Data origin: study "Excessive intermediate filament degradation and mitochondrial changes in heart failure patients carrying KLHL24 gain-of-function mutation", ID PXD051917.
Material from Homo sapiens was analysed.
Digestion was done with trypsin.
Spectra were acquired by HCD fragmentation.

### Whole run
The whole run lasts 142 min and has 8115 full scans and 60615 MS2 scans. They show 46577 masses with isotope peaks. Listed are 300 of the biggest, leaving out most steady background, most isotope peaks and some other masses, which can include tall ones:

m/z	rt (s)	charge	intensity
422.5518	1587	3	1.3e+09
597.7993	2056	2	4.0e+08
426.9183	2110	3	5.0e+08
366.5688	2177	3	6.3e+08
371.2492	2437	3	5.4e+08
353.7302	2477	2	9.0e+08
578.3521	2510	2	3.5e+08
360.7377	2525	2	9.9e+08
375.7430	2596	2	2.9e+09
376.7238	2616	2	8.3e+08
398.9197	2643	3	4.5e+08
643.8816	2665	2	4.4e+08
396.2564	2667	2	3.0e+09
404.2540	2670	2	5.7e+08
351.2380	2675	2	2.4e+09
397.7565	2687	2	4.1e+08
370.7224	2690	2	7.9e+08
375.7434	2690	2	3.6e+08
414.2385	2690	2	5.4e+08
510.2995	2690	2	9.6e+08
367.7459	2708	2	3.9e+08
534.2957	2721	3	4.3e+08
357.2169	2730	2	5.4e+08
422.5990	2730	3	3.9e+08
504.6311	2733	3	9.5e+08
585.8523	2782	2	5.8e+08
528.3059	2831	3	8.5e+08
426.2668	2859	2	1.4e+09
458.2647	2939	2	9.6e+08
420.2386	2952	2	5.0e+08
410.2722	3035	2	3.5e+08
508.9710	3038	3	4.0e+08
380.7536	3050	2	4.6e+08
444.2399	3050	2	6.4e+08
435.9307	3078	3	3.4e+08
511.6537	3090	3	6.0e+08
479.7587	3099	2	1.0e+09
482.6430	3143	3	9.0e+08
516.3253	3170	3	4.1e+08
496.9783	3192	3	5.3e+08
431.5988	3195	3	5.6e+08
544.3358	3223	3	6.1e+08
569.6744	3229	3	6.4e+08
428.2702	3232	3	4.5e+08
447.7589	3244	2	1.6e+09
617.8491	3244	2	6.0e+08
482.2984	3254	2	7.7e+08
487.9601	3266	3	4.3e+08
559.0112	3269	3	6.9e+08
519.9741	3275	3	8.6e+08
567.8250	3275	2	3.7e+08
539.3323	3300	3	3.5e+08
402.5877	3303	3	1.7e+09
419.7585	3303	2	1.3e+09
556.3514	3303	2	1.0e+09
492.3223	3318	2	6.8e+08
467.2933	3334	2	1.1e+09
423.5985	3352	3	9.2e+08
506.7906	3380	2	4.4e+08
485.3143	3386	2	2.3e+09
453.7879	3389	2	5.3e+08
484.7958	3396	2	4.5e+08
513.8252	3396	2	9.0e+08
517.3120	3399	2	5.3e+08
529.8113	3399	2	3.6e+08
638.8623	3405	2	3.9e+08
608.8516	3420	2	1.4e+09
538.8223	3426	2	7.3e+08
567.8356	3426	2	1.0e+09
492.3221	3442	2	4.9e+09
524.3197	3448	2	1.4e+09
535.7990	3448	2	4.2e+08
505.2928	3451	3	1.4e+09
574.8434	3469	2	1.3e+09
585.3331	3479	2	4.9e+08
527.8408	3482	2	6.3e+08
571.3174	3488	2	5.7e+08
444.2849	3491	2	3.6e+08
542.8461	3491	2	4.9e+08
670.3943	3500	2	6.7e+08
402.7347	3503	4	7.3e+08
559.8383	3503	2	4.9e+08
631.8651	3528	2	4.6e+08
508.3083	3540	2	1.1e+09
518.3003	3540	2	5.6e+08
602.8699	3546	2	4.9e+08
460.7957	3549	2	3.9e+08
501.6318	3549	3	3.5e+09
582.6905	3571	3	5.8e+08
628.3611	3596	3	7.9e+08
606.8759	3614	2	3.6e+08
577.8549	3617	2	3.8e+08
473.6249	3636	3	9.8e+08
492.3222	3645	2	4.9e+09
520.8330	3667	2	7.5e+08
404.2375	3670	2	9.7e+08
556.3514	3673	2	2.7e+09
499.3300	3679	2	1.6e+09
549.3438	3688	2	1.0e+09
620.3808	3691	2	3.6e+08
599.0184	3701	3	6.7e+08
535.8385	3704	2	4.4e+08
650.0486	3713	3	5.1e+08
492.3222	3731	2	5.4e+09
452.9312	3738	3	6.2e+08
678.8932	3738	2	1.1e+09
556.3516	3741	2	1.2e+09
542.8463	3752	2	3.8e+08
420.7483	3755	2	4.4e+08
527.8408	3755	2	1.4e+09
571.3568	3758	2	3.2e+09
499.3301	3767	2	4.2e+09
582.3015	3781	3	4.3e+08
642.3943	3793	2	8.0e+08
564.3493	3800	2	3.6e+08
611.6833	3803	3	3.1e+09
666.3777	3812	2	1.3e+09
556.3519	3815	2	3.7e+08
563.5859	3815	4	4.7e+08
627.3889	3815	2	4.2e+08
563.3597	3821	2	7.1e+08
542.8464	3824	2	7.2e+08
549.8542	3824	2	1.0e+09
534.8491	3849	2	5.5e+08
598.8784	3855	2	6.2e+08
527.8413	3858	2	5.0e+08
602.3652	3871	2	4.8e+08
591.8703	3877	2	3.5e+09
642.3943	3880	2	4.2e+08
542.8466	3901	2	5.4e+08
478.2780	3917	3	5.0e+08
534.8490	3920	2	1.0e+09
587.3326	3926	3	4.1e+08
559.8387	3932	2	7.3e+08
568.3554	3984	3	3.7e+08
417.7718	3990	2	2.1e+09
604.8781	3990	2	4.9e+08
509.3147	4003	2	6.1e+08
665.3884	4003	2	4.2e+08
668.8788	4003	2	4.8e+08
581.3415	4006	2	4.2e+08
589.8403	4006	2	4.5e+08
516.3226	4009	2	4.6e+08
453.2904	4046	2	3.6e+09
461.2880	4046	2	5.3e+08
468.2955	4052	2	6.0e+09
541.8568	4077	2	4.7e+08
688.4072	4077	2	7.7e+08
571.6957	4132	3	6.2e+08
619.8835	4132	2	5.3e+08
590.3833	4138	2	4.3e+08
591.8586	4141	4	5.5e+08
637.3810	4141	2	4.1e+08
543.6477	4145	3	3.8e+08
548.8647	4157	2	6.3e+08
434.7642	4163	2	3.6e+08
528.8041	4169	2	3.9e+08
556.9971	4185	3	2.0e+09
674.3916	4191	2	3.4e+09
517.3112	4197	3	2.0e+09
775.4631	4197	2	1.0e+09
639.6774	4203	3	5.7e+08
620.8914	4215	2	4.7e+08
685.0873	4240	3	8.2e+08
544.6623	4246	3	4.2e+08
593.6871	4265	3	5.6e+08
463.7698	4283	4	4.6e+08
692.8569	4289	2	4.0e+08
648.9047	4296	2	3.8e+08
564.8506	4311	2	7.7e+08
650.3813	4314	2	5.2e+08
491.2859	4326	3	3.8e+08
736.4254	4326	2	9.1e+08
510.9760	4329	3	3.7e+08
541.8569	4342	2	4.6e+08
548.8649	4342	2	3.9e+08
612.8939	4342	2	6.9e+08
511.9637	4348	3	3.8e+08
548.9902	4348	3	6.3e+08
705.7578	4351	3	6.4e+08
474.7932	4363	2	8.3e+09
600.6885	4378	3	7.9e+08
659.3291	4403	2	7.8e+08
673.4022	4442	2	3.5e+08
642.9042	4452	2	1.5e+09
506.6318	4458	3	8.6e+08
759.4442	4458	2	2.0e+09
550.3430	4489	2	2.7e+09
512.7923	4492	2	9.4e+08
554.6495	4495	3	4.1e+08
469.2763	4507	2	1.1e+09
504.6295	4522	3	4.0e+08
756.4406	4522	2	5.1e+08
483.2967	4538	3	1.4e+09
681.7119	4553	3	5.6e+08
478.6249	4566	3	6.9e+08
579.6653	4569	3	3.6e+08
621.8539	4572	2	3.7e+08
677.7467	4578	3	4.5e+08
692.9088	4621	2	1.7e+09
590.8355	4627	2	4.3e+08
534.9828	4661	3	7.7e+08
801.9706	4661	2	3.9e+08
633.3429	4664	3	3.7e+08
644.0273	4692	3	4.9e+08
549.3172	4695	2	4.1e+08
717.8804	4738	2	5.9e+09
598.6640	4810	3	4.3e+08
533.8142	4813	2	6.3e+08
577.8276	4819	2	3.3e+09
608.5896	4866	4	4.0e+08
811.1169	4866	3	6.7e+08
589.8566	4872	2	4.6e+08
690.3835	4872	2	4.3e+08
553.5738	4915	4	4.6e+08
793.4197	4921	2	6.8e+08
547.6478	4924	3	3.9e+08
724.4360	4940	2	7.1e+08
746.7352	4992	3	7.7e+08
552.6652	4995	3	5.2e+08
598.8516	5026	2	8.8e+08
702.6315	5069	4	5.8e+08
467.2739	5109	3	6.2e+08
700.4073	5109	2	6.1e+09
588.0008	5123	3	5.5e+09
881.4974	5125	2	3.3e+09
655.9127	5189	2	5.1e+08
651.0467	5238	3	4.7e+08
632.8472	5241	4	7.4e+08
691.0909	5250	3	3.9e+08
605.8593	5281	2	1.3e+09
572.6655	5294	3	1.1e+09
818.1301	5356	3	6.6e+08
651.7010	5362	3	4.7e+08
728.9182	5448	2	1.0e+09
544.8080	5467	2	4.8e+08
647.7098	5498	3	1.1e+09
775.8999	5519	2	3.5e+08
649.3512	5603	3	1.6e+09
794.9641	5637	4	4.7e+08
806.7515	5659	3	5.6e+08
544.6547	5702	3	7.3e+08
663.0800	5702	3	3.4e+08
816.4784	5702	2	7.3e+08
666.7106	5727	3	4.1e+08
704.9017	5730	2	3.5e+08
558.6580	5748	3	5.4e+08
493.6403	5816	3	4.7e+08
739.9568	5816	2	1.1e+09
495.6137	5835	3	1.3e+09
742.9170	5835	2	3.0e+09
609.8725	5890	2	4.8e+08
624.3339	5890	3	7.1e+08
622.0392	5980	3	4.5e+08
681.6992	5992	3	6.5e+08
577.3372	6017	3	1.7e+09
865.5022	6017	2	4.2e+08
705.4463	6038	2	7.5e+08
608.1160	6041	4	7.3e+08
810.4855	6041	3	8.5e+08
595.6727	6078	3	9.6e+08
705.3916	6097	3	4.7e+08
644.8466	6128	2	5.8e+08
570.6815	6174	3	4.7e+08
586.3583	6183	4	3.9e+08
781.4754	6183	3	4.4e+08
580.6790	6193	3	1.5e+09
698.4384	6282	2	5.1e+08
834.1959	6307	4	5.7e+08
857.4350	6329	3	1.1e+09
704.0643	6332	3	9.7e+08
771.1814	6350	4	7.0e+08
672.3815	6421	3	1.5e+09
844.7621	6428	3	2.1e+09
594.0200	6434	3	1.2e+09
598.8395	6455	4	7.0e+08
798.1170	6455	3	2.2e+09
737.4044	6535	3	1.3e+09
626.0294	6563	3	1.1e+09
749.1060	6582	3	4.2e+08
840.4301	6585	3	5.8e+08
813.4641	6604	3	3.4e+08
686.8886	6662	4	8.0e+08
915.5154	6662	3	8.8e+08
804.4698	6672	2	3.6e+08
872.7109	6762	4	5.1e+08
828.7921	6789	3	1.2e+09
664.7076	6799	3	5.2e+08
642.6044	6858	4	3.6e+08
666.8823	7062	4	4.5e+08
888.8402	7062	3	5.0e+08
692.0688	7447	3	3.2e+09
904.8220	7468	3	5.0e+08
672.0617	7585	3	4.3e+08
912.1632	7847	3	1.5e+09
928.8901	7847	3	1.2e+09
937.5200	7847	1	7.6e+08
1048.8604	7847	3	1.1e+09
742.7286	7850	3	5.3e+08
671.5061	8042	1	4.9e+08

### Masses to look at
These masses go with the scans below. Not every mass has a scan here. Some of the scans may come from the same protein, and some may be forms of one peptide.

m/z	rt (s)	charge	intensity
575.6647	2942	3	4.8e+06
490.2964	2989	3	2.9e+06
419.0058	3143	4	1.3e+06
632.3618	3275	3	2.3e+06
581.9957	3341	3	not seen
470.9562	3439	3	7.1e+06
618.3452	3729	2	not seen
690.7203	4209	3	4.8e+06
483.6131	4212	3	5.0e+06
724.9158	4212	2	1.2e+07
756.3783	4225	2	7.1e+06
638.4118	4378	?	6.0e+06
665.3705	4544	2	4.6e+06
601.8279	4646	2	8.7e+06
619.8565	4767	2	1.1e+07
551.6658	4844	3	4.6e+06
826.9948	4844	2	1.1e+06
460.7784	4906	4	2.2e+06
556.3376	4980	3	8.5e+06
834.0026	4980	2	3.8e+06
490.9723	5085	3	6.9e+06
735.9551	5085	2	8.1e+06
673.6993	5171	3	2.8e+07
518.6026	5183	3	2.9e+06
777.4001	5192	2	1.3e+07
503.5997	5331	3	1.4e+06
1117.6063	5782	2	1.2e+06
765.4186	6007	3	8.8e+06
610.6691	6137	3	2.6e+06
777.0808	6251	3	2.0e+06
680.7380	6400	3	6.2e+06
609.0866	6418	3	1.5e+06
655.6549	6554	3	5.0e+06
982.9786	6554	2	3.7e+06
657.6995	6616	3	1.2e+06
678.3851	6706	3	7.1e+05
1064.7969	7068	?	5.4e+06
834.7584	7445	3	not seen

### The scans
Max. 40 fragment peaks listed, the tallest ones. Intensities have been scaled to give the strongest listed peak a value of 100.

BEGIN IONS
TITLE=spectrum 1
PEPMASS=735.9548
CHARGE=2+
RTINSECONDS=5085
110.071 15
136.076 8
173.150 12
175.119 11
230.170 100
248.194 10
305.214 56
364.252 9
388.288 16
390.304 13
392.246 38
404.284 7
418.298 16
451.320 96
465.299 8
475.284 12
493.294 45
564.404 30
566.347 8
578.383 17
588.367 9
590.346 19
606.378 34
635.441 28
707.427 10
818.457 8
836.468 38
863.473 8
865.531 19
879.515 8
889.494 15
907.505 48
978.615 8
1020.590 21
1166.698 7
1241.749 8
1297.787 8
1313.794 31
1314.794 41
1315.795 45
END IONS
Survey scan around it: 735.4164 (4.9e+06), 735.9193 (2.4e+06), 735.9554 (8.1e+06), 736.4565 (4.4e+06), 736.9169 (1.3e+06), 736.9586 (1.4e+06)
Peptide: [+304.2071]-STIETALK[+304.2071] (near certain)
Source protein: Translational activator of cytochrome c oxidase 1 (TACO1, Q9BSH4)
Marked peaks:
305.214 intact tag
364.252 a(1)
392.246 b(1)
451.320 y(1)
465.299 a(2)
475.284 b(2)-H2O
493.294 b(2)
564.404 y(2)
578.383 a(3)
588.367 b(3)-H2O
606.378 b(3)
635.441 y(3)
818.457 b(5)-H2O
836.468 b(5)
865.531 y(5)
879.515 a(6)
889.494 b(6)-H2O
907.505 b(6)
978.615 y(6)
1020.590 b(7)

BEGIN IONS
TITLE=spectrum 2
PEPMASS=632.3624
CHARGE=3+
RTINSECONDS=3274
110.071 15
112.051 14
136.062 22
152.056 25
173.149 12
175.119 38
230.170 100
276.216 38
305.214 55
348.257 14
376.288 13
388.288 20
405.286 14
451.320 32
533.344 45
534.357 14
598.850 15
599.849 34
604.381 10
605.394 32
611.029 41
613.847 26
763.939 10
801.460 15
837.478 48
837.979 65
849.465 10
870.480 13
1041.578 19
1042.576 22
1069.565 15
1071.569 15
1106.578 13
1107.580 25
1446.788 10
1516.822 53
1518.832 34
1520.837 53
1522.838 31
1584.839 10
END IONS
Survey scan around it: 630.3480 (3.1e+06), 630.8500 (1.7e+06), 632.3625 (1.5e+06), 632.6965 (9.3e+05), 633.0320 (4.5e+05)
Peptide: [+304.2071]-GTSK[+304.2071]EDAM[+15.9949]K[+304.2071] (very likely)
Source protein: Acyl-CoA-binding protein (DBI, P07108)
Marked peaks:
305.214 intact tag
451.320 y(1)
534.357 y(2)-CH4SO
605.394 y(3)-CH4SO
611.029 parent-CH4SO³⁺
613.847 b(6)²⁺
849.465 y(5)-CH4SO
1516.822 y(8)-NH3

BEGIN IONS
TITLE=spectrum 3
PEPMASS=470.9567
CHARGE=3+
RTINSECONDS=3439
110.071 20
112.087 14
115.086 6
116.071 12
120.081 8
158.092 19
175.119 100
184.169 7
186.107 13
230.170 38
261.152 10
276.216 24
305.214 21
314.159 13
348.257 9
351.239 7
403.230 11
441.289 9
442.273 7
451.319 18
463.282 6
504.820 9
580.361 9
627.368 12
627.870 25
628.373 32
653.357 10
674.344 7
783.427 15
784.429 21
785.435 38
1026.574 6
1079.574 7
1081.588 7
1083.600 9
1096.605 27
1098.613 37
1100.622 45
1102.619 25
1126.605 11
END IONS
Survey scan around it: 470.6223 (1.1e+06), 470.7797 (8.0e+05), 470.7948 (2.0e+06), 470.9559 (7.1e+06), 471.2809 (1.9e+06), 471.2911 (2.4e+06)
Peptide: [+304.2071]-K[+304.2071]AAELDR (very likely)
Source protein: Secretory carrier-associated membrane protein 1 (SCAMP1, O15126)
Marked peaks:
112.087 immonium R-NH3
158.092 y(1)-NH3
175.119 y(1)
305.214 intact tag
403.230 y(3)
504.820 b(4)²⁺
674.344 y(6)

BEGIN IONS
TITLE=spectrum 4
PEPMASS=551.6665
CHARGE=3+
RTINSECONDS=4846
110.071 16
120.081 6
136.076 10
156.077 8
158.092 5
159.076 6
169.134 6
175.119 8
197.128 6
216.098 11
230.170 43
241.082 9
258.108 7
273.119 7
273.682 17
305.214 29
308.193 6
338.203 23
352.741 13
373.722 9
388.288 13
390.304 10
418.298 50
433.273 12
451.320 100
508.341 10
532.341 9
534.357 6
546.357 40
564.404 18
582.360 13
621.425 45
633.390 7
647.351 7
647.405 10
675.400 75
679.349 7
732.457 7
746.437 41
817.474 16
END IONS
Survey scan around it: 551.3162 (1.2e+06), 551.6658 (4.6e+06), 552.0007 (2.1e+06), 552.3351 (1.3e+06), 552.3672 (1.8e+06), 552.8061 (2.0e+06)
Peptide: [+304.2071]-IQEAASQGLK[+304.2071] (near certain)
Source protein: Raftlin (RFTN1, Q14699)
Marked peaks:
159.076 internal-AS
216.098 internal-SQ
258.108 internal-QE
273.119 internal-SQG
305.214 intact tag
390.304 a(1)
418.298 b(1)
451.320 y(1)
546.357 b(2)
564.404 y(2)
621.425 y(3)
647.405 a(3)
675.400 b(3)
732.457 y(4)-NH3
746.437 b(4)
817.474 b(5)

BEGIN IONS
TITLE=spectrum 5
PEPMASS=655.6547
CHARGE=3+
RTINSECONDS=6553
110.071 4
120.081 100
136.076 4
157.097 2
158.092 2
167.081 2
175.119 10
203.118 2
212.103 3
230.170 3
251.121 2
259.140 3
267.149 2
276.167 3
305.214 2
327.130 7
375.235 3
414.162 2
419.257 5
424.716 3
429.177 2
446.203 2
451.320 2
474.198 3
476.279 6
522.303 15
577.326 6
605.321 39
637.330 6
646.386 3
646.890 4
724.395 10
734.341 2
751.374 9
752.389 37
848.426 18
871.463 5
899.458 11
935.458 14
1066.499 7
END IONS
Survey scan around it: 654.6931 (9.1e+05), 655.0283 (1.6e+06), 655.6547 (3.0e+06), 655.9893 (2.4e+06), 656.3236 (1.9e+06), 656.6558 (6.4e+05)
Peptide: [+304.2071]-NGEFFMSPNDFVTR (near certain)
Source protein: Electrogenic aspartate/glutamate antiporter SLC25A13, mitochondrial (SLC25A13, Q9UJS0)
Marked peaks:
120.081 immonium F
158.092 y(1)-NH3
175.119 y(1)
212.103 internal-PN
259.140 y(2)-NH3
276.167 y(2)
305.214 intact tag
327.130 internal-PND
375.235 y(3)
414.162 internal-SPND
419.257 b(1)
424.716 y(7)²⁺
474.198 internal-PNDF
476.279 b(2)
522.303 y(4)
577.326 a(3)
605.321 b(3)
637.330 y(5)
724.395 a(4)
734.341 y(6)-NH3
751.374 y(6)
752.389 b(4)
848.426 y(7)
871.463 a(5)
899.458 b(5)
935.458 y(8)
1066.499 y(9)

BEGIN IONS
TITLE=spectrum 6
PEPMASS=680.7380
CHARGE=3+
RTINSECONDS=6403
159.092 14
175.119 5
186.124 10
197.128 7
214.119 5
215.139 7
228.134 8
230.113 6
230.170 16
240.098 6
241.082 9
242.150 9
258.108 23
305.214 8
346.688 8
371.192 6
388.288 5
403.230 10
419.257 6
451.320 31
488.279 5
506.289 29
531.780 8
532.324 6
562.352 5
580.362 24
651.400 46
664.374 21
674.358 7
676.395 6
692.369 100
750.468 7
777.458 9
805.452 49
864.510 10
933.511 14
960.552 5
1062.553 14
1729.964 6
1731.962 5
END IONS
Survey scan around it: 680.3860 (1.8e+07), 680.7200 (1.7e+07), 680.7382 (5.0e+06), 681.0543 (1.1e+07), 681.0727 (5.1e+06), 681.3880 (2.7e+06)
Peptide: [+304.2071]-DK[+304.2071]LDTVVEFPIR (very likely)
Source protein: Ubiquitin carboxyl-terminal hydrolase 4 (USP4, Q13107)
Marked peaks:
175.119 y(1)
305.214 intact tag
532.324 y(4)
960.552 y(8)
Further peaks fit a co-eluting peptide: [+304.2071]-GGSWIQEINVAEK[+304.2071], 3+, precursor 680.39. Ions: b(2) 419.257, y(1) 451.320, b(3) 506.289, y(2) 580.362, y(3) 651.400, b(4) 692.369, y(4) 750.468, b(5) 805.452, y(5) 864.510, b(6) 933.511, b(7) 1062.553

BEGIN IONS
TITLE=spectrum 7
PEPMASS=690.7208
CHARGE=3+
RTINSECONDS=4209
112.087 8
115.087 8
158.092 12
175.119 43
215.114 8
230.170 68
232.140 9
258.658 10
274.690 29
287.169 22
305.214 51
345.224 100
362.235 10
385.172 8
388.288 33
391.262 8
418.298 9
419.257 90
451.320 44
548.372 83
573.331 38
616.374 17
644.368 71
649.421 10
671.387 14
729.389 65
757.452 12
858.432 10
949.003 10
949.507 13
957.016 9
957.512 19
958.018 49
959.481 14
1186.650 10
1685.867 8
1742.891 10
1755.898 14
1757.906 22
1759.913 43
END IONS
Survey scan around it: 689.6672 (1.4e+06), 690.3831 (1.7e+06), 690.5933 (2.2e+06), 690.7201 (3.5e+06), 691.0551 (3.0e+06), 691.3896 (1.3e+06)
Peptide: [+304.2071]-GGPYK[+304.2071]TEPATDLGR (near certain)
Source protein: Lanosterol synthase (LSS, P48449)
Marked peaks:
112.087 immonium R-NH3
158.092 y(1)-NH3
175.119 y(1)
215.114 y(2)-NH3
232.140 y(2)
305.214 intact tag
345.224 y(3)
362.235 b(1)
385.172 internal-PATD
391.262 a(2)
419.257 b(2)
671.387 b(7)²⁺
729.389 y(7)
858.432 y(8)
959.481 y(9)

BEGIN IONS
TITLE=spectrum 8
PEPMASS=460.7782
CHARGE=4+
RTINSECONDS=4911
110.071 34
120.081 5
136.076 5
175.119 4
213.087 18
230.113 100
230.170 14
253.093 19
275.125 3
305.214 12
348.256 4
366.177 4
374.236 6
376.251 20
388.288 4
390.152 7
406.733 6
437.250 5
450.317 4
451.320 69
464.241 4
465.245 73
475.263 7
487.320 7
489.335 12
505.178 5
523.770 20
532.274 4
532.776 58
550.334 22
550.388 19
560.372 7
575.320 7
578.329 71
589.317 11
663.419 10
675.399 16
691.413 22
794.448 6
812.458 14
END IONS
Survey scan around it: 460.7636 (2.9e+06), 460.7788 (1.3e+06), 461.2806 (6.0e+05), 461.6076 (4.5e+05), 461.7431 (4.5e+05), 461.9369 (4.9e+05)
Peptide: [+304.2071]-ALAN[+0.9840]HHDLLVK[+304.2071] (near certain)
Source protein: Armadillo repeat-containing X-linked protein 2 (ARMCX2, Q7L311)
Marked peaks:
110.071 immonium H
253.093 internal-N[+0.9840]H
275.125 internal-HH
305.214 intact tag
348.256 a(1)
366.177 internal-HDL
376.251 b(1)
390.152 internal-N[+0.9840]HH
406.733 b(5)²⁺
451.320 y(1)
475.263 b(6)²⁺
489.335 b(2)
505.178 internal-N[+0.9840]HHD
523.770 b(7)-H2O²⁺
532.776 b(7)²⁺
550.388 y(2)
560.372 b(3)
589.317 b(8)²⁺
675.399 b(4)
794.448 b(5)-H2O
812.458 b(5)

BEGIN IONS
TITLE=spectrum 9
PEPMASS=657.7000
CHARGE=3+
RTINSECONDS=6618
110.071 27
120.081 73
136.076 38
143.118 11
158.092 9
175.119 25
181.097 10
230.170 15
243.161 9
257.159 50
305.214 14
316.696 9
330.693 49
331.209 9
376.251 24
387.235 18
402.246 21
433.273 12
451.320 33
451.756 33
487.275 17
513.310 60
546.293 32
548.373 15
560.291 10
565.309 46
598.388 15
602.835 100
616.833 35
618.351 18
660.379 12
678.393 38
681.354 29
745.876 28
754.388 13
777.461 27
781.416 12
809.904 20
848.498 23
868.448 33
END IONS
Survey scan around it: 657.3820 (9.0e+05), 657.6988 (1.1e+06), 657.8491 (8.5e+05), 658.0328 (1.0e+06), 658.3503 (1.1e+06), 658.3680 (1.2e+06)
Peptide: [+304.2071]-AHFLEAVDDAFK[+304.2071] (near certain)
Source protein: Melanoma-associated antigen D4 (MAGED4, Q96JG8)
Marked peaks:
110.071 immonium H
120.081 immonium F
257.159 b(2)²⁺
305.214 intact tag
330.693 b(3)²⁺
376.251 b(1)
387.235 b(4)²⁺
451.320 y(1)
451.756 b(5)²⁺
487.275 b(6)²⁺
513.310 b(2)
598.388 y(2)
660.379 b(3)

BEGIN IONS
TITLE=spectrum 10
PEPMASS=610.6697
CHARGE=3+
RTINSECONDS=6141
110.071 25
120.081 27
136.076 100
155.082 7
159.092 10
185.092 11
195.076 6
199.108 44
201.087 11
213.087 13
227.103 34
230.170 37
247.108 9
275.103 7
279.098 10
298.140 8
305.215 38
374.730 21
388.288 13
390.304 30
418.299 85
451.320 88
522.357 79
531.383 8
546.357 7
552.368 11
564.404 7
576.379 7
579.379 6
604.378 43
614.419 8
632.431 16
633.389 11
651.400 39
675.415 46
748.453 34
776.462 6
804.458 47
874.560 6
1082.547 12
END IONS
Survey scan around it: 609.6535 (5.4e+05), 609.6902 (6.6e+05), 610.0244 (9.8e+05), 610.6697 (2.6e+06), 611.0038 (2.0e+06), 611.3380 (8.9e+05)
Peptide: [+304.2071]-IWAEYDPEAK[+304.2071] (near certain)
Source protein: Voltage-dependent L-type calcium channel subunit alpha-1C (CACNA1C, Q13936) (or a close relative)
Marked peaks:
136.076 immonium Y
159.092 immonium W
185.092 internal-DP-CO
199.108 internal-PE-CO
201.087 internal-AE
213.087 internal-DP
227.103 internal-PE
279.098 internal-YD
298.140 internal-PEA
305.215 intact tag
374.730 y(4)²⁺
390.304 a(1)
418.299 b(1)
451.320 y(1)
522.357 y(2)
576.379 a(2)
604.378 b(2)
633.389 y(3)-H2O
651.400 y(3)
675.415 b(3)
748.453 y(4)
776.462 a(4)
804.458 b(4)
1082.547 b(6)

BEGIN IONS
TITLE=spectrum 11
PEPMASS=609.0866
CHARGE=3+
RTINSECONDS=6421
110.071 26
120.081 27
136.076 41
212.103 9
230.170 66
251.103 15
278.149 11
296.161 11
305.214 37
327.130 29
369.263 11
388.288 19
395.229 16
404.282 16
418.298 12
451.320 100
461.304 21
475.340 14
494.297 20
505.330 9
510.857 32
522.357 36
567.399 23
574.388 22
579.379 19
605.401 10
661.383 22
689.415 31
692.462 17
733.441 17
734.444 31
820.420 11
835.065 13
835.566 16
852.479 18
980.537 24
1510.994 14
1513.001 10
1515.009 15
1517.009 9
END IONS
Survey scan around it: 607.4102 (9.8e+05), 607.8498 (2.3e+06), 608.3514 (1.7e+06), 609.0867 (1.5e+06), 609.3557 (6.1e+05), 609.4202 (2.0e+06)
Peptide: [+304.2071]-K[+304.2071]VLALLQK[+304.2071] (near certain)
Source protein: Armadillo repeat-containing X-linked protein 2 (ARMCX2, Q7L311)
Marked peaks:
305.214 intact tag
369.263 b(1)²⁺
451.320 y(1)
475.340 b(3)²⁺
510.857 b(4)²⁺
567.399 b(5)²⁺
579.379 y(2)
692.462 y(3)

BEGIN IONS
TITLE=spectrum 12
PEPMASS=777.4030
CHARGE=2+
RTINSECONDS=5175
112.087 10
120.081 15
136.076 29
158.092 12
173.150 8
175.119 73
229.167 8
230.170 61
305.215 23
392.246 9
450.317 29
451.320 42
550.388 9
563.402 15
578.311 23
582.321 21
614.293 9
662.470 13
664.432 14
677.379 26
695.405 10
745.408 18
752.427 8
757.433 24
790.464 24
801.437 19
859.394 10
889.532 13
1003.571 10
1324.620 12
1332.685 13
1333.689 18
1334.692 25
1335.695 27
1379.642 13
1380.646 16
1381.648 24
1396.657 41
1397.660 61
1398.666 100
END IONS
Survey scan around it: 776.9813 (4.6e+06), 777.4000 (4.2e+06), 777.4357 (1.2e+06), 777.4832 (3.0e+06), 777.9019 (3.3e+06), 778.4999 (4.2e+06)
Peptide: [+304.2071]-GGYIGSTYFER (near certain)
Source protein: NEDD8-conjugating enzyme Ubc12 (UBE2M, P61081)
Marked peaks:
112.087 immonium R-NH3
120.081 immonium F
136.076 immonium Y
158.092 y(1)-NH3
175.119 y(1)
305.215 intact tag
582.321 b(3)
614.293 y(4)
695.405 b(4)
752.427 b(5)
859.394 y(7)
Further peaks fit a co-eluting peptide: [+304.2071]-SGEVLVNVK[+304.2071], 2+, precursor 776.98. Ions: y(1) 451.320, y(2) 550.388, b(3) 578.311, y(3) 664.432, b(4) 677.379, b(5) 790.464, b(6) 889.532, b(7) 1003.571

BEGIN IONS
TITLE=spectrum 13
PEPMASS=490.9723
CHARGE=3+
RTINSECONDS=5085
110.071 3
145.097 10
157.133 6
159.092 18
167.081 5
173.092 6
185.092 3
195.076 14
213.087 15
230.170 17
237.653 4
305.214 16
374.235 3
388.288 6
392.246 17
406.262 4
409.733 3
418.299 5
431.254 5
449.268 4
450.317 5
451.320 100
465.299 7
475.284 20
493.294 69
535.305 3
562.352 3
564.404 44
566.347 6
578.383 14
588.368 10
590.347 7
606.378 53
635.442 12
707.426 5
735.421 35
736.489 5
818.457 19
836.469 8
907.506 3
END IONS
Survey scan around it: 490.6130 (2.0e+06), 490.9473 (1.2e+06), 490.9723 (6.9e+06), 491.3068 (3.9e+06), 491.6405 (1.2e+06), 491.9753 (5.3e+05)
The same neutral mass as scan 1, at another charge and at about the same time. The peaks in common include that scan's b(1), b(2), b(3), b(5), b(6), y(1), y(2) and y(3).
Peptide: [+304.2071]-STIETALK[+304.2071] (near certain)
Source protein: Translational activator of cytochrome c oxidase 1 (TACO1, Q9BSH4)
Marked peaks:
145.097 internal-TA-CO
173.092 internal-TA
305.214 intact tag
392.246 b(1)
451.320 y(1)
465.299 a(2)
475.284 b(2)-H2O
493.294 b(2)
564.404 y(2)
578.383 a(3)
588.368 b(3)-H2O
606.378 b(3)
635.442 y(3)
707.426 a(4)
735.421 b(4)
736.489 y(4)
818.457 b(5)-H2O
836.469 b(5)
907.506 b(6)

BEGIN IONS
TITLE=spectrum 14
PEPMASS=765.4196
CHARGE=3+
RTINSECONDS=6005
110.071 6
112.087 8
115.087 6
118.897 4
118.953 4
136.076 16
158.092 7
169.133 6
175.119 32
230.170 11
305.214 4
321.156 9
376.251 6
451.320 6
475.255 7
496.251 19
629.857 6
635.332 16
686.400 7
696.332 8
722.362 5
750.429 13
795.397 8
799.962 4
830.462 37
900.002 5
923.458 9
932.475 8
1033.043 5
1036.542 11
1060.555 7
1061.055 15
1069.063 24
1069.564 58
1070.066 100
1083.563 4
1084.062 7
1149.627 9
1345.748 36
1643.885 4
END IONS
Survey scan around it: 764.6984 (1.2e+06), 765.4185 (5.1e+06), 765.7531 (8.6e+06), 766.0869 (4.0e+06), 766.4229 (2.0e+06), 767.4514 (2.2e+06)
Peptide: [+304.2071]-ASGDSARPVLLQVAESAYR (near certain)
Source protein: Electrogenic aspartate/glutamate antiporter SLC25A13, mitochondrial (SLC25A13, Q9UJS0)
Marked peaks:
112.087 immonium R-NH3
136.076 immonium Y
158.092 y(1)-NH3
175.119 y(1)
305.214 intact tag
321.156 y(2)-NH3
376.251 b(1)
475.255 b(7)²⁺
496.251 y(4)
629.857 b(10)²⁺
635.332 b(4)
686.400 b(11)²⁺
696.332 y(6)
722.362 b(5)
750.429 b(12)²⁺
795.397 y(7)
799.962 b(13)²⁺
830.462 y(15)²⁺
900.002 b(15)²⁺
923.458 y(8)
932.475 b(7)-NH3
1036.542 y(9)
1149.627 y(10)
1345.748 y(12)

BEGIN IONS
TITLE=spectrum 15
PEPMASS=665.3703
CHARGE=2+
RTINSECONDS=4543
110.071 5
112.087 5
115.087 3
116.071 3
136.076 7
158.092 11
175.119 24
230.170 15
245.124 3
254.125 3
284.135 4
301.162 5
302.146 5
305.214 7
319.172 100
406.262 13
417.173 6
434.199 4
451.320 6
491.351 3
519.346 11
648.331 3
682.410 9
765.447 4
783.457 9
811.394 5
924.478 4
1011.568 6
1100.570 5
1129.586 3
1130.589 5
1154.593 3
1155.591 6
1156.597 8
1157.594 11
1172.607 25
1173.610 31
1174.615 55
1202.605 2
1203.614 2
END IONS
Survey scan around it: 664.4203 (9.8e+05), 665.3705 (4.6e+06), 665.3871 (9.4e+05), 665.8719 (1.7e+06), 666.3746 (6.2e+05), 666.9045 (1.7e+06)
Peptide: [+304.2071]-TIYTIDGSR (near certain)
Source protein: Serine/threonine-protein kinase DCLK2 (DCLK2, Q8N568)
Marked peaks:
112.087 immonium R-NH3
136.076 immonium Y
158.092 y(1)-NH3
175.119 y(1)
245.124 y(2)-NH3
301.162 y(3)-H2O
302.146 y(3)-NH3
305.214 intact tag
319.172 y(3)
406.262 b(1)
417.173 y(4)-NH3
434.199 y(4)
491.351 a(2)
519.346 b(2)
648.331 y(6)
682.410 b(3)
765.447 b(4)-H2O
783.457 b(4)
811.394 y(7)
924.478 y(8)
1011.568 b(6)

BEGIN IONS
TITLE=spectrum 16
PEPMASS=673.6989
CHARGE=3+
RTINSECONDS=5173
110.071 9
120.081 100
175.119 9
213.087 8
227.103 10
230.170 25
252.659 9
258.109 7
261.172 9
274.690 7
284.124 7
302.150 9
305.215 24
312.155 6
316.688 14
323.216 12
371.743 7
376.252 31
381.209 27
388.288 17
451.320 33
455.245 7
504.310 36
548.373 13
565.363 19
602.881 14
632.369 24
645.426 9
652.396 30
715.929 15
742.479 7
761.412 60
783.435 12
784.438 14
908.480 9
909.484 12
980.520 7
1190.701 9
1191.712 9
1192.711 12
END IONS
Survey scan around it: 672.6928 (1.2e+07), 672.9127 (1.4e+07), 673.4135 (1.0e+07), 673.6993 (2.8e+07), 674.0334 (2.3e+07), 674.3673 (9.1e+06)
Peptide: [+304.2071]-AQQEFATGVMSNK[+304.2071] (near certain)
Source protein: Secretory carrier-associated membrane protein 1 (SCAMP1, O15126)
Marked peaks:
120.081 immonium F
258.109 internal-QE
305.215 intact tag
376.252 b(1)
451.320 y(1)
504.310 b(2)
565.363 y(2)
632.369 b(3)
652.396 y(3)
761.412 b(4)
783.435 y(4)
908.480 b(5)

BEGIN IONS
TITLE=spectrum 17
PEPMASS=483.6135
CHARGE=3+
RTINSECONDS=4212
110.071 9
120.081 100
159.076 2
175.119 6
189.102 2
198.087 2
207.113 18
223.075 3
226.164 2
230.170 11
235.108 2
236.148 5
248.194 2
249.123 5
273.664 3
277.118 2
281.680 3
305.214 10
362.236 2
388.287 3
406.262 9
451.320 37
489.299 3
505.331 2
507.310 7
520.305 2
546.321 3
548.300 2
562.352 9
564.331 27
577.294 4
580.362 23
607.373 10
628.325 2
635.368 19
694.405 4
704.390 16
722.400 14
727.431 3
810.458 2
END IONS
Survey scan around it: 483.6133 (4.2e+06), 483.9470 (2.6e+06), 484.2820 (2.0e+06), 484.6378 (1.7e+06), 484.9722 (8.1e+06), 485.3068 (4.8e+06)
Peptide: [+304.2071]-TTGASFEK[+304.2071] (near certain)
Source protein: Secretory carrier-associated membrane protein 1 (SCAMP1, O15126)
Marked peaks:
120.081 immonium F
159.076 internal-TG
207.113 internal-SF-CO
226.164 y(1)²⁺
235.108 internal-SF
249.123 internal-FE-CO
277.118 internal-FE
281.680 y(2)-H2O²⁺
305.214 intact tag
406.262 b(1)
451.320 y(1)
489.299 b(2)-H2O
507.310 b(2)
546.321 b(3)-H2O
562.352 y(2)-H2O
564.331 b(3)
580.362 y(2)
607.373 a(4)
635.368 b(4)
694.405 a(5)
704.390 b(5)-H2O
722.400 b(5)
727.431 y(3)

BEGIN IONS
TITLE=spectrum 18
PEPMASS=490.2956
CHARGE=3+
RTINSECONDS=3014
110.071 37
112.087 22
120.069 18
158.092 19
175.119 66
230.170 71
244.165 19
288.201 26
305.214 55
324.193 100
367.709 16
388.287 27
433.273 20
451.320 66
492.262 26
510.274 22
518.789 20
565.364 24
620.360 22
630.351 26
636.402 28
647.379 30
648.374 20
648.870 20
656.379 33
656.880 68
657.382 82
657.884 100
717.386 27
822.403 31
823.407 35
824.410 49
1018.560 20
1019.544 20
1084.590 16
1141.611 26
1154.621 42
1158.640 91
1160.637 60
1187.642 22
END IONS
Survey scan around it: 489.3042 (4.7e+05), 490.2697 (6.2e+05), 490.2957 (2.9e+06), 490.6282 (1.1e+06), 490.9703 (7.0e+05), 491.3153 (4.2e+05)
Peptide: [+304.2071]-RADSVANK[+304.2071] (near certain)
Source protein: OTU domain-containing protein 7A (OTUD7A, Q8TE49) (or a close relative)
Marked peaks:
112.087 immonium R-NH3
305.214 intact tag
324.193 b(3)²⁺
367.709 b(4)²⁺
451.320 y(1)
565.364 y(2)
630.351 b(3)-NH3
636.402 y(3)
647.379 b(3)
717.386 b(4)-NH3
1018.560 b(7)

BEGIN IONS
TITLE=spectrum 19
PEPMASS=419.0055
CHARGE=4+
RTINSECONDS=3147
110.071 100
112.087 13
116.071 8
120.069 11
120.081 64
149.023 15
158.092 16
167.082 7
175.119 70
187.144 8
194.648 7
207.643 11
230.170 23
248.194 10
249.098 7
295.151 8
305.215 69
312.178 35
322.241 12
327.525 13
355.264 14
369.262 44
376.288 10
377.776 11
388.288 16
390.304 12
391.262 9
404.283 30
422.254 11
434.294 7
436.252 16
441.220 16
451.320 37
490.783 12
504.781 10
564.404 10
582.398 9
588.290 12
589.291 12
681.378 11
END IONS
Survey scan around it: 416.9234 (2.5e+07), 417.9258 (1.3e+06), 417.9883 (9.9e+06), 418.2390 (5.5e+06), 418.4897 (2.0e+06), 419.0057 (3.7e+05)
Peptide: [+304.2071]-ERPPSHTLK[+304.2071] (near certain)
Source protein: Autism susceptibility gene 2 protein (AUTS2, Q8WXX7)
Marked peaks:
110.071 immonium H
112.087 immonium R-NH3
305.215 intact tag
434.294 y(1)-NH3
436.252 b(5)²⁺
451.320 y(1)
504.781 b(6)²⁺
564.404 y(2)

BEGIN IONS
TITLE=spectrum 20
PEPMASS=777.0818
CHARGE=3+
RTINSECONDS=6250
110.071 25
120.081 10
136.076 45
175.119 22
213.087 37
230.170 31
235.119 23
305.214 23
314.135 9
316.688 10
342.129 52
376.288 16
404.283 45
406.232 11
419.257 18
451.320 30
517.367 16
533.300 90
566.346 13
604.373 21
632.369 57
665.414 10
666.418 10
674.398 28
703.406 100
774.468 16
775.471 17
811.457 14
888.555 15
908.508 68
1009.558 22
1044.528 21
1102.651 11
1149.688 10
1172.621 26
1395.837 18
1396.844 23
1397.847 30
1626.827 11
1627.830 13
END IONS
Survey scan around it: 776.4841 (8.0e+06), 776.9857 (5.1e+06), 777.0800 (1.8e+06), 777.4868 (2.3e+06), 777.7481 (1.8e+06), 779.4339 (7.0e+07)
Peptide: [+304.2071]-NNVAPDELYTPHSWLLR (near certain)
Source protein: Lanosterol synthase (LSS, P48449)
Marked peaks:
110.071 immonium H
136.076 immonium Y
175.119 y(1)
213.087 internal-PD
235.119 internal-PH
305.214 intact tag
342.129 internal-PDE
406.232 y(6)²⁺
419.257 b(1)
533.300 b(2)
604.373 a(3)
632.369 b(3)
674.398 y(5)
703.406 b(4)
811.457 y(6)
908.508 y(7)
1009.558 y(8)
1044.528 b(7)
1172.621 y(9)
1626.827 y(13)
1627.830 y(13) isotope

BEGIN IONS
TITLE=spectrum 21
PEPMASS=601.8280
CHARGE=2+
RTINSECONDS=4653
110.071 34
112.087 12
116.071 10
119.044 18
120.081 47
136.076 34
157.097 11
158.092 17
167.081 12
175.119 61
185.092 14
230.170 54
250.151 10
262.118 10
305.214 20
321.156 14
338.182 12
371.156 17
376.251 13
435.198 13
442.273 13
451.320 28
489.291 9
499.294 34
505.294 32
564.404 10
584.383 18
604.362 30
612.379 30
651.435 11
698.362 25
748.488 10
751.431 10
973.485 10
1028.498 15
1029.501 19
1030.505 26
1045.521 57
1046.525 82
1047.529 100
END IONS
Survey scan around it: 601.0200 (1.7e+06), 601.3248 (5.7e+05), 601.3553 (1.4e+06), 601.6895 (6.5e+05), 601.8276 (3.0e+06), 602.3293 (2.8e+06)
Peptide: [+304.2071]-AEVFNYR (near certain)
Source protein: Armadillo repeat-containing X-linked protein 2 (ARMCX2, Q7L311)
Marked peaks:
112.087 immonium R-NH3
120.081 immonium F
136.076 immonium Y
158.092 y(1)-NH3
175.119 y(1)
305.214 intact tag
321.156 y(2)-NH3
338.182 y(2)
376.251 b(1)
435.198 y(3)-NH3
505.294 b(2)
604.362 b(3)
698.362 y(5)
751.431 b(4)

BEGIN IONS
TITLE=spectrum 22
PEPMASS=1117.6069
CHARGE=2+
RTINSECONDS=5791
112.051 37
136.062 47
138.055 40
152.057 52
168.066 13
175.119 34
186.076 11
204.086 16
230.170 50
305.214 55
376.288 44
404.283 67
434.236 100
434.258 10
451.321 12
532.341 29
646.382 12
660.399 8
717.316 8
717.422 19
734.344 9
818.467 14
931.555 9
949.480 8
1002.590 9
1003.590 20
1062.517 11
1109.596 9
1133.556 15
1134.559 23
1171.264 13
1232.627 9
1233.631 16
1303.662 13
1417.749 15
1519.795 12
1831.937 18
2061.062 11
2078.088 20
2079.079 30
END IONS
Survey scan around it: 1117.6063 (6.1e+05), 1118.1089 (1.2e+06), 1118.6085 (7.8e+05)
Peptide: [+304.2071]-VQNATLAVANITNADSATR (near certain)
Source protein: Stomatin (STOM, P27105)
Marked peaks:
175.119 y(1)
305.214 intact tag
376.288 a(1)
404.283 b(1)
434.236 y(4)
532.341 b(2)
646.382 b(3)
717.316 y(7)-NH3
717.422 b(4)
734.344 y(7)
818.467 b(5)
931.555 b(6)
1002.590 b(7)
1062.517 y(10)
1133.556 y(11)
1232.627 y(12)
1303.662 y(13)

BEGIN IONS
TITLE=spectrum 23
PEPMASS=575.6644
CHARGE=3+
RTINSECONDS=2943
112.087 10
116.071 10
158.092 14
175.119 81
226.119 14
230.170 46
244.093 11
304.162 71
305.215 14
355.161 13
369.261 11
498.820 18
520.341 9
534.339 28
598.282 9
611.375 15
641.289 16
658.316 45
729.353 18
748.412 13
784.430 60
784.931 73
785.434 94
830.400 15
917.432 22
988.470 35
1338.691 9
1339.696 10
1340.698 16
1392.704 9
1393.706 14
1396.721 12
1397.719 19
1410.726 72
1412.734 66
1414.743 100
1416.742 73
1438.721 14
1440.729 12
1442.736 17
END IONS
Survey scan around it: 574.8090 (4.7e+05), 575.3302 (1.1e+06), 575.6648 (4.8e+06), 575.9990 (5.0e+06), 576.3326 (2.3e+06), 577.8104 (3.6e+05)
Peptide: [+304.2071]-K[+304.2071]ASTAPGAEER (near certain)
Source protein: Isoform 2 of ADP-ribosylation factor-like protein 6-interacting protein 4 (ARL6IP4, Q66PJ3-2) (or a close relative)
Marked peaks:
112.087 immonium R-NH3
158.092 y(1)-NH3
175.119 y(1)
226.119 internal-APG
304.162 y(2)
305.215 intact tag
355.161 internal-PGAE
369.261 b(1)²⁺
498.820 b(4)²⁺
534.339 b(5)²⁺
611.375 b(7)²⁺
641.289 y(6)-NH3
658.316 y(6)
729.353 y(7)
830.400 y(8)
917.432 y(9)
988.470 y(10)

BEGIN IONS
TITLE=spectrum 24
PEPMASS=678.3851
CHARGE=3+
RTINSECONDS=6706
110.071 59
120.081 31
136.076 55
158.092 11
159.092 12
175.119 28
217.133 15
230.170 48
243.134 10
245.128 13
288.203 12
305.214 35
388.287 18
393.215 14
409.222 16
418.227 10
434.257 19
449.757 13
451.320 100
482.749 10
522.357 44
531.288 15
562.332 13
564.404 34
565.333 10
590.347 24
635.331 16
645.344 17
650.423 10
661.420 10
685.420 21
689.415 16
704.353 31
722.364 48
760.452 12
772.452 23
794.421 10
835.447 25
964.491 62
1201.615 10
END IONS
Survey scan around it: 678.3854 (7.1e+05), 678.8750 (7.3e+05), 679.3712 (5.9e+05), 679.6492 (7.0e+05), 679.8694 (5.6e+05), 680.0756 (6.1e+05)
Peptide: [+304.2071]-NTDSIELALSYAK[+304.2071] (near certain)
Source protein: Rho GTPase-activating protein 29 (ARHGAP29, Q52LW3)
Marked peaks:
136.076 immonium Y
243.134 internal-IE
305.214 intact tag
451.320 y(1)
522.357 y(2)
635.331 b(3)
685.420 y(3)
704.353 b(4)-H2O
722.364 b(4)
772.452 y(4)
835.447 b(5)
964.491 b(6)

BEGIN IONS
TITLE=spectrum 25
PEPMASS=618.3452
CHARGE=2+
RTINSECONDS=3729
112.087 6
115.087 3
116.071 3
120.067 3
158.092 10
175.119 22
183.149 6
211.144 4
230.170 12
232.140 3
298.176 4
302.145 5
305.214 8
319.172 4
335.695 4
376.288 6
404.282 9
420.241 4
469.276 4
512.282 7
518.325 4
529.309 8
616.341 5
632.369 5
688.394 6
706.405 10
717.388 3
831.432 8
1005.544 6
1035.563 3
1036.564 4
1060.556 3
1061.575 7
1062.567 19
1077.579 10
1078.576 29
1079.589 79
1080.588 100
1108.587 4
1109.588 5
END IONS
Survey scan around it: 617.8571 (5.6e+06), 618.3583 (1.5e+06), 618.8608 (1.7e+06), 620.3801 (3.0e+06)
Peptide: [+304.2071]-NGGVMAVGAR (toss-up); [+304.2071]-VQFHTGSR (long shot)
Source protein: Translational activator of cytochrome c oxidase 1 (TACO1, Q9BSH4), if the peptide is right
Marked peaks, assuming the first:
112.087 immonium R-NH3
158.092 y(1)-NH3
175.119 y(1)
305.214 intact tag
632.369 b(4)
1061.575 b(9)
Further peaks fit a co-eluting peptide: [+304.2071]-VNTSPISGR, 2+, precursor 617.86. Ions: y(2) 232.140, y(3) 319.172, b(2) 518.325, y(5) 529.309, y(6) 616.341, b(4) 706.405, y(7) 717.388, y(8) 831.432

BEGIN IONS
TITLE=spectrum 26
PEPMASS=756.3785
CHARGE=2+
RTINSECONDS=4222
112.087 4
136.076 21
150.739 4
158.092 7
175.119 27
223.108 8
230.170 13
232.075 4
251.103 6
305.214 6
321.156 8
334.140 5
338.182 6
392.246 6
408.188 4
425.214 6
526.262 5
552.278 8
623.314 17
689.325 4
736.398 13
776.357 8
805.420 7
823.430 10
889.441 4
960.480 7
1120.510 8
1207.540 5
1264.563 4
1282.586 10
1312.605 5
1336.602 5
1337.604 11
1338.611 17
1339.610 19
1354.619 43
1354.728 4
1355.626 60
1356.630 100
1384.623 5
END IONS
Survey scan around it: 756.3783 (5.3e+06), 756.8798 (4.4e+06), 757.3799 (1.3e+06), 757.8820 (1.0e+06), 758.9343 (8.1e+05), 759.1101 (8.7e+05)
Peptide: [+304.2071]-SC[+57.0215]AISYTSYR (near certain)
Source protein: Lanosterol synthase (LSS, P48449)
Marked peaks:
112.087 immonium R-NH3
136.076 immonium Y
158.092 y(1)-NH3
175.119 y(1)
305.214 intact tag
321.156 y(2)-NH3
338.182 y(2)
392.246 b(1)
408.188 y(3)-NH3
425.214 y(3)
526.262 y(4)
552.278 b(2)
623.314 b(3)
689.325 y(5)
736.398 b(4)
776.357 y(6)
805.420 b(5)-H2O
823.430 b(5)
889.441 y(7)
960.480 y(8)
1120.510 y(9)

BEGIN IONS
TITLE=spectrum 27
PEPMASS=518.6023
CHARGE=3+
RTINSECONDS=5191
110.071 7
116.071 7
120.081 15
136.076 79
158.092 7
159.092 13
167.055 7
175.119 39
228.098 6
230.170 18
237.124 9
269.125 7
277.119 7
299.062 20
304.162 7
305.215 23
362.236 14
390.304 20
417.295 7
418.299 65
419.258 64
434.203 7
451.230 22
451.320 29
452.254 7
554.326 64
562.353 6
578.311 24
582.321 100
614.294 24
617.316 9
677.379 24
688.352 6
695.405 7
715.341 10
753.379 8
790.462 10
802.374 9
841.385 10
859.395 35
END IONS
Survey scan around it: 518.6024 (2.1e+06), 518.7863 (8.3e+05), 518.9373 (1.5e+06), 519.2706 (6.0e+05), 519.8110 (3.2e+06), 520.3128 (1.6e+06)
Same neutral mass as scan 12, in a different charge state and at about the same time. Shared peaks include that scan's b(3), b(4), y(1), y(4) and y(7).
Peptide: [+304.2071]-GGYIGSTYFER (near certain)
Source protein: NEDD8-conjugating enzyme Ubc12 (UBE2M, P61081)
Marked peaks:
120.081 immonium F
136.076 immonium Y
158.092 y(1)-NH3
175.119 y(1)
277.119 internal-FE
304.162 y(2)
305.215 intact tag
362.236 b(1)
419.258 b(2)
434.203 y(3)-NH3
451.230 y(3)
554.326 a(3)
582.321 b(3)
614.294 y(4)
695.405 b(4)
715.341 y(5)
802.374 y(6)
841.385 y(7)-H2O
859.395 y(7)

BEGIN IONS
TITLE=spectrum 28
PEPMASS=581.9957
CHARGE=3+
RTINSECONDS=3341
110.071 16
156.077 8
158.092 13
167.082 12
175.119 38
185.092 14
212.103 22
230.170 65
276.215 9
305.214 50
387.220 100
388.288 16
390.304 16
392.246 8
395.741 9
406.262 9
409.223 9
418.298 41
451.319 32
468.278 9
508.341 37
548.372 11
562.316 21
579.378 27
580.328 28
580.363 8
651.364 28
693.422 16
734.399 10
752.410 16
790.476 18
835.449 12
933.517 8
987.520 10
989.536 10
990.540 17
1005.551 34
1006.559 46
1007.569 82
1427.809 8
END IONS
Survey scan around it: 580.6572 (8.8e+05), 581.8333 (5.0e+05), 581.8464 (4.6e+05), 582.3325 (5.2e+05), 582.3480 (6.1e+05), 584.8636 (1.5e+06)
Peptide: [+304.2071]-STSATTTPNAGK[+304.2071] (near certain)
Source protein: G patch domain-containing protein 2 (GPATCH2, Q9NW75)
Marked peaks:
305.214 intact tag
392.246 b(1)
395.741 y(5)²⁺
451.319 y(1)
508.341 y(2)
562.316 b(3)-H2O
579.378 y(3)
580.328 b(3)
651.364 b(4)
693.422 y(4)
734.399 b(5)-H2O
752.410 b(5)
790.476 y(5)
835.449 b(6)-H2O

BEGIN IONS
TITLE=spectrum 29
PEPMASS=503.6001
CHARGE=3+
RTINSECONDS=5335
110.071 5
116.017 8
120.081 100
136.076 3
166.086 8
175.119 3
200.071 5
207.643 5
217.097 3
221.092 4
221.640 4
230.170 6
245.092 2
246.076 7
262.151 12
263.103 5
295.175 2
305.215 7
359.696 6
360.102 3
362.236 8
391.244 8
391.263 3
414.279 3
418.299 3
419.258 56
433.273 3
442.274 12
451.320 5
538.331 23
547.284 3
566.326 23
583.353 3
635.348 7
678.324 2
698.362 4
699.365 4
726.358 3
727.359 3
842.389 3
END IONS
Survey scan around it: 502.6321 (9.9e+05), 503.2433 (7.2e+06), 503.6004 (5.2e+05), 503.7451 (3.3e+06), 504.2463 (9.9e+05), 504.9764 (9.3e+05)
Peptide: [+304.2071]-HFELMIGDSR (near certain)
Source protein: Transcription elongation factor, mitochondrial (TEFM, Q96QE5)
Marked peaks:
110.071 immonium H
120.081 immonium F
175.119 y(1)
221.640 b(1)²⁺
262.151 y(2)
295.175 b(2)²⁺
305.215 intact tag
359.696 b(3)²⁺
414.279 a(1)
442.274 b(1)
547.284 y(5)
678.324 y(6)

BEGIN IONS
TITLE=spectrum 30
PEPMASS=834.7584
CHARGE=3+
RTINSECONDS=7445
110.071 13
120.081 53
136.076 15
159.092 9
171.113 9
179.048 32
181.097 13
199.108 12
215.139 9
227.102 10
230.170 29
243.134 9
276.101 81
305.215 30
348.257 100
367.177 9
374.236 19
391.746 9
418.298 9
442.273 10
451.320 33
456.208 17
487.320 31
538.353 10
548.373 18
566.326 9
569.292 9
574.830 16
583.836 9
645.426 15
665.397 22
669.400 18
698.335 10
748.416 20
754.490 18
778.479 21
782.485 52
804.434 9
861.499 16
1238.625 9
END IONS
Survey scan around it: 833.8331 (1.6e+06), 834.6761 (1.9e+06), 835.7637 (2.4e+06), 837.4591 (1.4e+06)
Peptide: [+304.2071]-GPSPEGSSSTESSPEHPPK[+304.2071] (toss-up)
Source protein: Serine/arginine repetitive matrix protein 2 (SRRM2, Q9UQ35), if the peptide is right
Marked peaks:
110.071 immonium H
305.215 intact tag
391.746 y(4)²⁺
451.320 y(1)
548.373 y(2)
645.426 y(3)
782.485 y(4)

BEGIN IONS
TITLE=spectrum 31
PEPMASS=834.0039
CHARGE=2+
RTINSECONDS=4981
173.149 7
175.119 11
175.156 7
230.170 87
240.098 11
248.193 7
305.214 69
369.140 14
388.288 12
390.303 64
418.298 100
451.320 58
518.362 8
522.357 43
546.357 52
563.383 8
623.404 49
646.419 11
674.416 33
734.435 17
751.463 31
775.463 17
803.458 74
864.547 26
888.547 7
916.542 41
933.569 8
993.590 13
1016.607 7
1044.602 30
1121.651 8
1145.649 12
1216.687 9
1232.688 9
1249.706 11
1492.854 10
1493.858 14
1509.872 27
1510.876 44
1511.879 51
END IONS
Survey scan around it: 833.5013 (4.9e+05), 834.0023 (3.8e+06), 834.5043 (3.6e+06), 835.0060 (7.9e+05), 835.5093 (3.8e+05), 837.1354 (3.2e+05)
Peptide: [+304.2071]-IQQELQTAK[+304.2071] (near certain)
Source protein: Charged multivesicular body protein 4a (CHMP4A, Q9BY43)
Marked peaks:
305.214 intact tag
390.303 a(1)
418.298 b(1)
451.320 y(1)
518.362 a(2)
522.357 y(2)
546.357 b(2)
623.404 y(3)
646.419 a(3)
674.416 b(3)
734.435 y(4)-NH3
751.463 y(4)
775.463 a(4)
803.458 b(4)
864.547 y(5)
888.547 a(5)
916.542 b(5)
993.590 y(6)
1016.607 a(6)
1044.602 b(6)
1121.651 y(7)
1145.649 b(7)
1216.687 b(8)
1232.688 y(8)-NH3
1249.706 y(8)

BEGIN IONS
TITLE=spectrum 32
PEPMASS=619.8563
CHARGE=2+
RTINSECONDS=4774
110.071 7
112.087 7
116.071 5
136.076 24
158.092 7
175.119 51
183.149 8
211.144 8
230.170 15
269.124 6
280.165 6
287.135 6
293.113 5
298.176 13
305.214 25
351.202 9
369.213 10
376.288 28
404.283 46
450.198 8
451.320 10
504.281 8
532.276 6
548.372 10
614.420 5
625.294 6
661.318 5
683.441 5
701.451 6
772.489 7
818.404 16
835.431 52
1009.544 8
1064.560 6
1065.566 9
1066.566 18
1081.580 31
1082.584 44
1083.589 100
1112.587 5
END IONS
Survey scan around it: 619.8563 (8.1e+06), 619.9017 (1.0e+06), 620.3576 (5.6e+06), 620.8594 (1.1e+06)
Peptide: [+304.2071]-VPLSAYER (near certain)
Source protein: Serine/arginine repetitive matrix protein 2 (SRRM2, Q9UQ35)
Marked peaks:
112.087 immonium R-NH3
136.076 immonium Y
158.092 y(1)-NH3
175.119 y(1)
183.149 internal-PL-CO
211.144 internal-PL
280.165 internal-PLS-H2O
287.135 y(2)-NH3
293.113 internal-YE
298.176 internal-PLS
305.214 intact tag
369.213 internal-PLSA
376.288 a(1)
404.283 b(1)
450.198 y(3)-NH3
532.276 internal-PLSAY
614.420 b(3)
625.294 y(5)
661.318 internal-PLSAYE
683.441 b(4)-H2O
701.451 b(4)
772.489 b(5)
818.404 y(7)-NH3
835.431 y(7)

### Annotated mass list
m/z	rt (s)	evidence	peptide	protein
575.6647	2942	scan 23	[+304.2071]-K[+304.2071]ASTAPGAEER	ARL6IP4 (or a close relative)
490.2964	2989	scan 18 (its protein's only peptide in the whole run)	[+304.2071]-RADSVANK[+304.2071]	OTUD7A (or a close relative) (rests on one peptide)
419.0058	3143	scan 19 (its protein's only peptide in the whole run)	[+304.2071]-ERPPSHTLK[+304.2071]	AUTS2 (rests on one peptide)
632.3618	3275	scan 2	[+304.2071]-GTSK[+304.2071]EDAM[+15.9949]K[+304.2071]	DBI
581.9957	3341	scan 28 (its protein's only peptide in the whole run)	[+304.2071]-STSATTTPNAGK[+304.2071]	GPATCH2 (rests on one peptide)
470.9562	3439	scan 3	[+304.2071]-K[+304.2071]AAELDR	SCAMP1
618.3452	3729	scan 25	[+304.2071]-NGGVMAVGAR (uncertain)	TACO1, if the peptide is right
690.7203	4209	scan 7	[+304.2071]-GGPYK[+304.2071]TEPATDLGR	LSS
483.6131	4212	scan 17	[+304.2071]-TTGASFEK[+304.2071]	SCAMP1
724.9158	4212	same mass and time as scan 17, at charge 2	[+304.2071]-TTGASFEK[+304.2071]	SCAMP1
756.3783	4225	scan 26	[+304.2071]-SC[+57.0215]AISYTSYR	LSS
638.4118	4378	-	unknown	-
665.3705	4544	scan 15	[+304.2071]-TIYTIDGSR	DCLK2
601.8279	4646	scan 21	[+304.2071]-AEVFNYR	ARMCX2
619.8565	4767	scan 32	[+304.2071]-VPLSAYER	SRRM2
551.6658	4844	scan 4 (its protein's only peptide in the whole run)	[+304.2071]-IQEAASQGLK[+304.2071]	RFTN1 (rests on one peptide)
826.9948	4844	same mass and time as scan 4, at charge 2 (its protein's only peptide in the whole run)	[+304.2071]-IQEAASQGLK[+304.2071]	RFTN1 (rests on one peptide)
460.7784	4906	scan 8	[+304.2071]-ALAN[+0.9840]HHDLLVK[+304.2071]	ARMCX2
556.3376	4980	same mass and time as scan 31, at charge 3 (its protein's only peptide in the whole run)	[+304.2071]-IQQELQTAK[+304.2071]	CHMP4A (rests on one peptide)
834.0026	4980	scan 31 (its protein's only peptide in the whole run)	[+304.2071]-IQQELQTAK[+304.2071]	CHMP4A (rests on one peptide)
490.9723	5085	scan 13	[+304.2071]-STIETALK[+304.2071]	TACO1
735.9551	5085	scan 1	[+304.2071]-STIETALK[+304.2071]	TACO1
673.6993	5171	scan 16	[+304.2071]-AQQEFATGVMSNK[+304.2071]	SCAMP1
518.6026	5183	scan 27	[+304.2071]-GGYIGSTYFER	UBE2M
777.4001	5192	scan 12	[+304.2071]-GGYIGSTYFER	UBE2M
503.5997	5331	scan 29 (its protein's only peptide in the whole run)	[+304.2071]-HFELMIGDSR	TEFM (rests on one peptide)
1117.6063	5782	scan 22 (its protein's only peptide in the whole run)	[+304.2071]-VQNATLAVANITNADSATR	STOM (rests on one peptide)
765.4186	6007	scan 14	[+304.2071]-ASGDSARPVLLQVAESAYR	SLC25A13
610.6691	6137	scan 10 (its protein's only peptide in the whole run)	[+304.2071]-IWAEYDPEAK[+304.2071]	CACNA1C (or a close relative) (rests on one peptide)
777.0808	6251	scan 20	[+304.2071]-NNVAPDELYTPHSWLLR	LSS
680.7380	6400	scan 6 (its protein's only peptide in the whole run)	[+304.2071]-DK[+304.2071]LDTVVEFPIR	USP4 (rests on one peptide)
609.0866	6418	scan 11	[+304.2071]-K[+304.2071]VLALLQK[+304.2071]	ARMCX2
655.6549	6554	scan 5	[+304.2071]-NGEFFMSPNDFVTR	SLC25A13
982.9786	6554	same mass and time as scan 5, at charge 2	[+304.2071]-NGEFFMSPNDFVTR	SLC25A13
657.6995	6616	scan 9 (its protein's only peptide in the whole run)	[+304.2071]-AHFLEAVDDAFK[+304.2071]	MAGED4 (rests on one peptide)
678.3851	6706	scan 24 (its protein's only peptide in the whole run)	[+304.2071]-NTDSIELALSYAK[+304.2071]	ARHGAP29 (rests on one peptide)
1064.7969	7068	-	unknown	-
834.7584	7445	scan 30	[+304.2071]-GPSPEGSSSTESSPEHPPK[+304.2071] (uncertain)	SRRM2, if the peptide is right

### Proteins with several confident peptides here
- Scans 3, 16 and 17: 3 peptides of Secretory carrier-associated membrane protein 1 (SCAMP1, O15126). These scans cover residues 97-103 and 291-311 of its 338 residues.
- Scans 5 and 14: 2 peptides of Electrogenic aspartate/glutamate antiporter SLC25A13, mitochondrial (SLC25A13, Q9UJS0). These scans cover residues 30-43 and 313-331 of its 675 residues.
- Scans 7, 20 and 26: 3 peptides of Lanosterol synthase (LSS, P48449). These scans cover residues 11-24, 278-294 and 699-708 of its 732 residues.
- Scans 8, 11 and 21: 3 peptides of Armadillo repeat-containing X-linked protein 2 (ARMCX2, Q7L311). These scans cover residues 390-397, 583-589 and 612-622 of its 632 residues.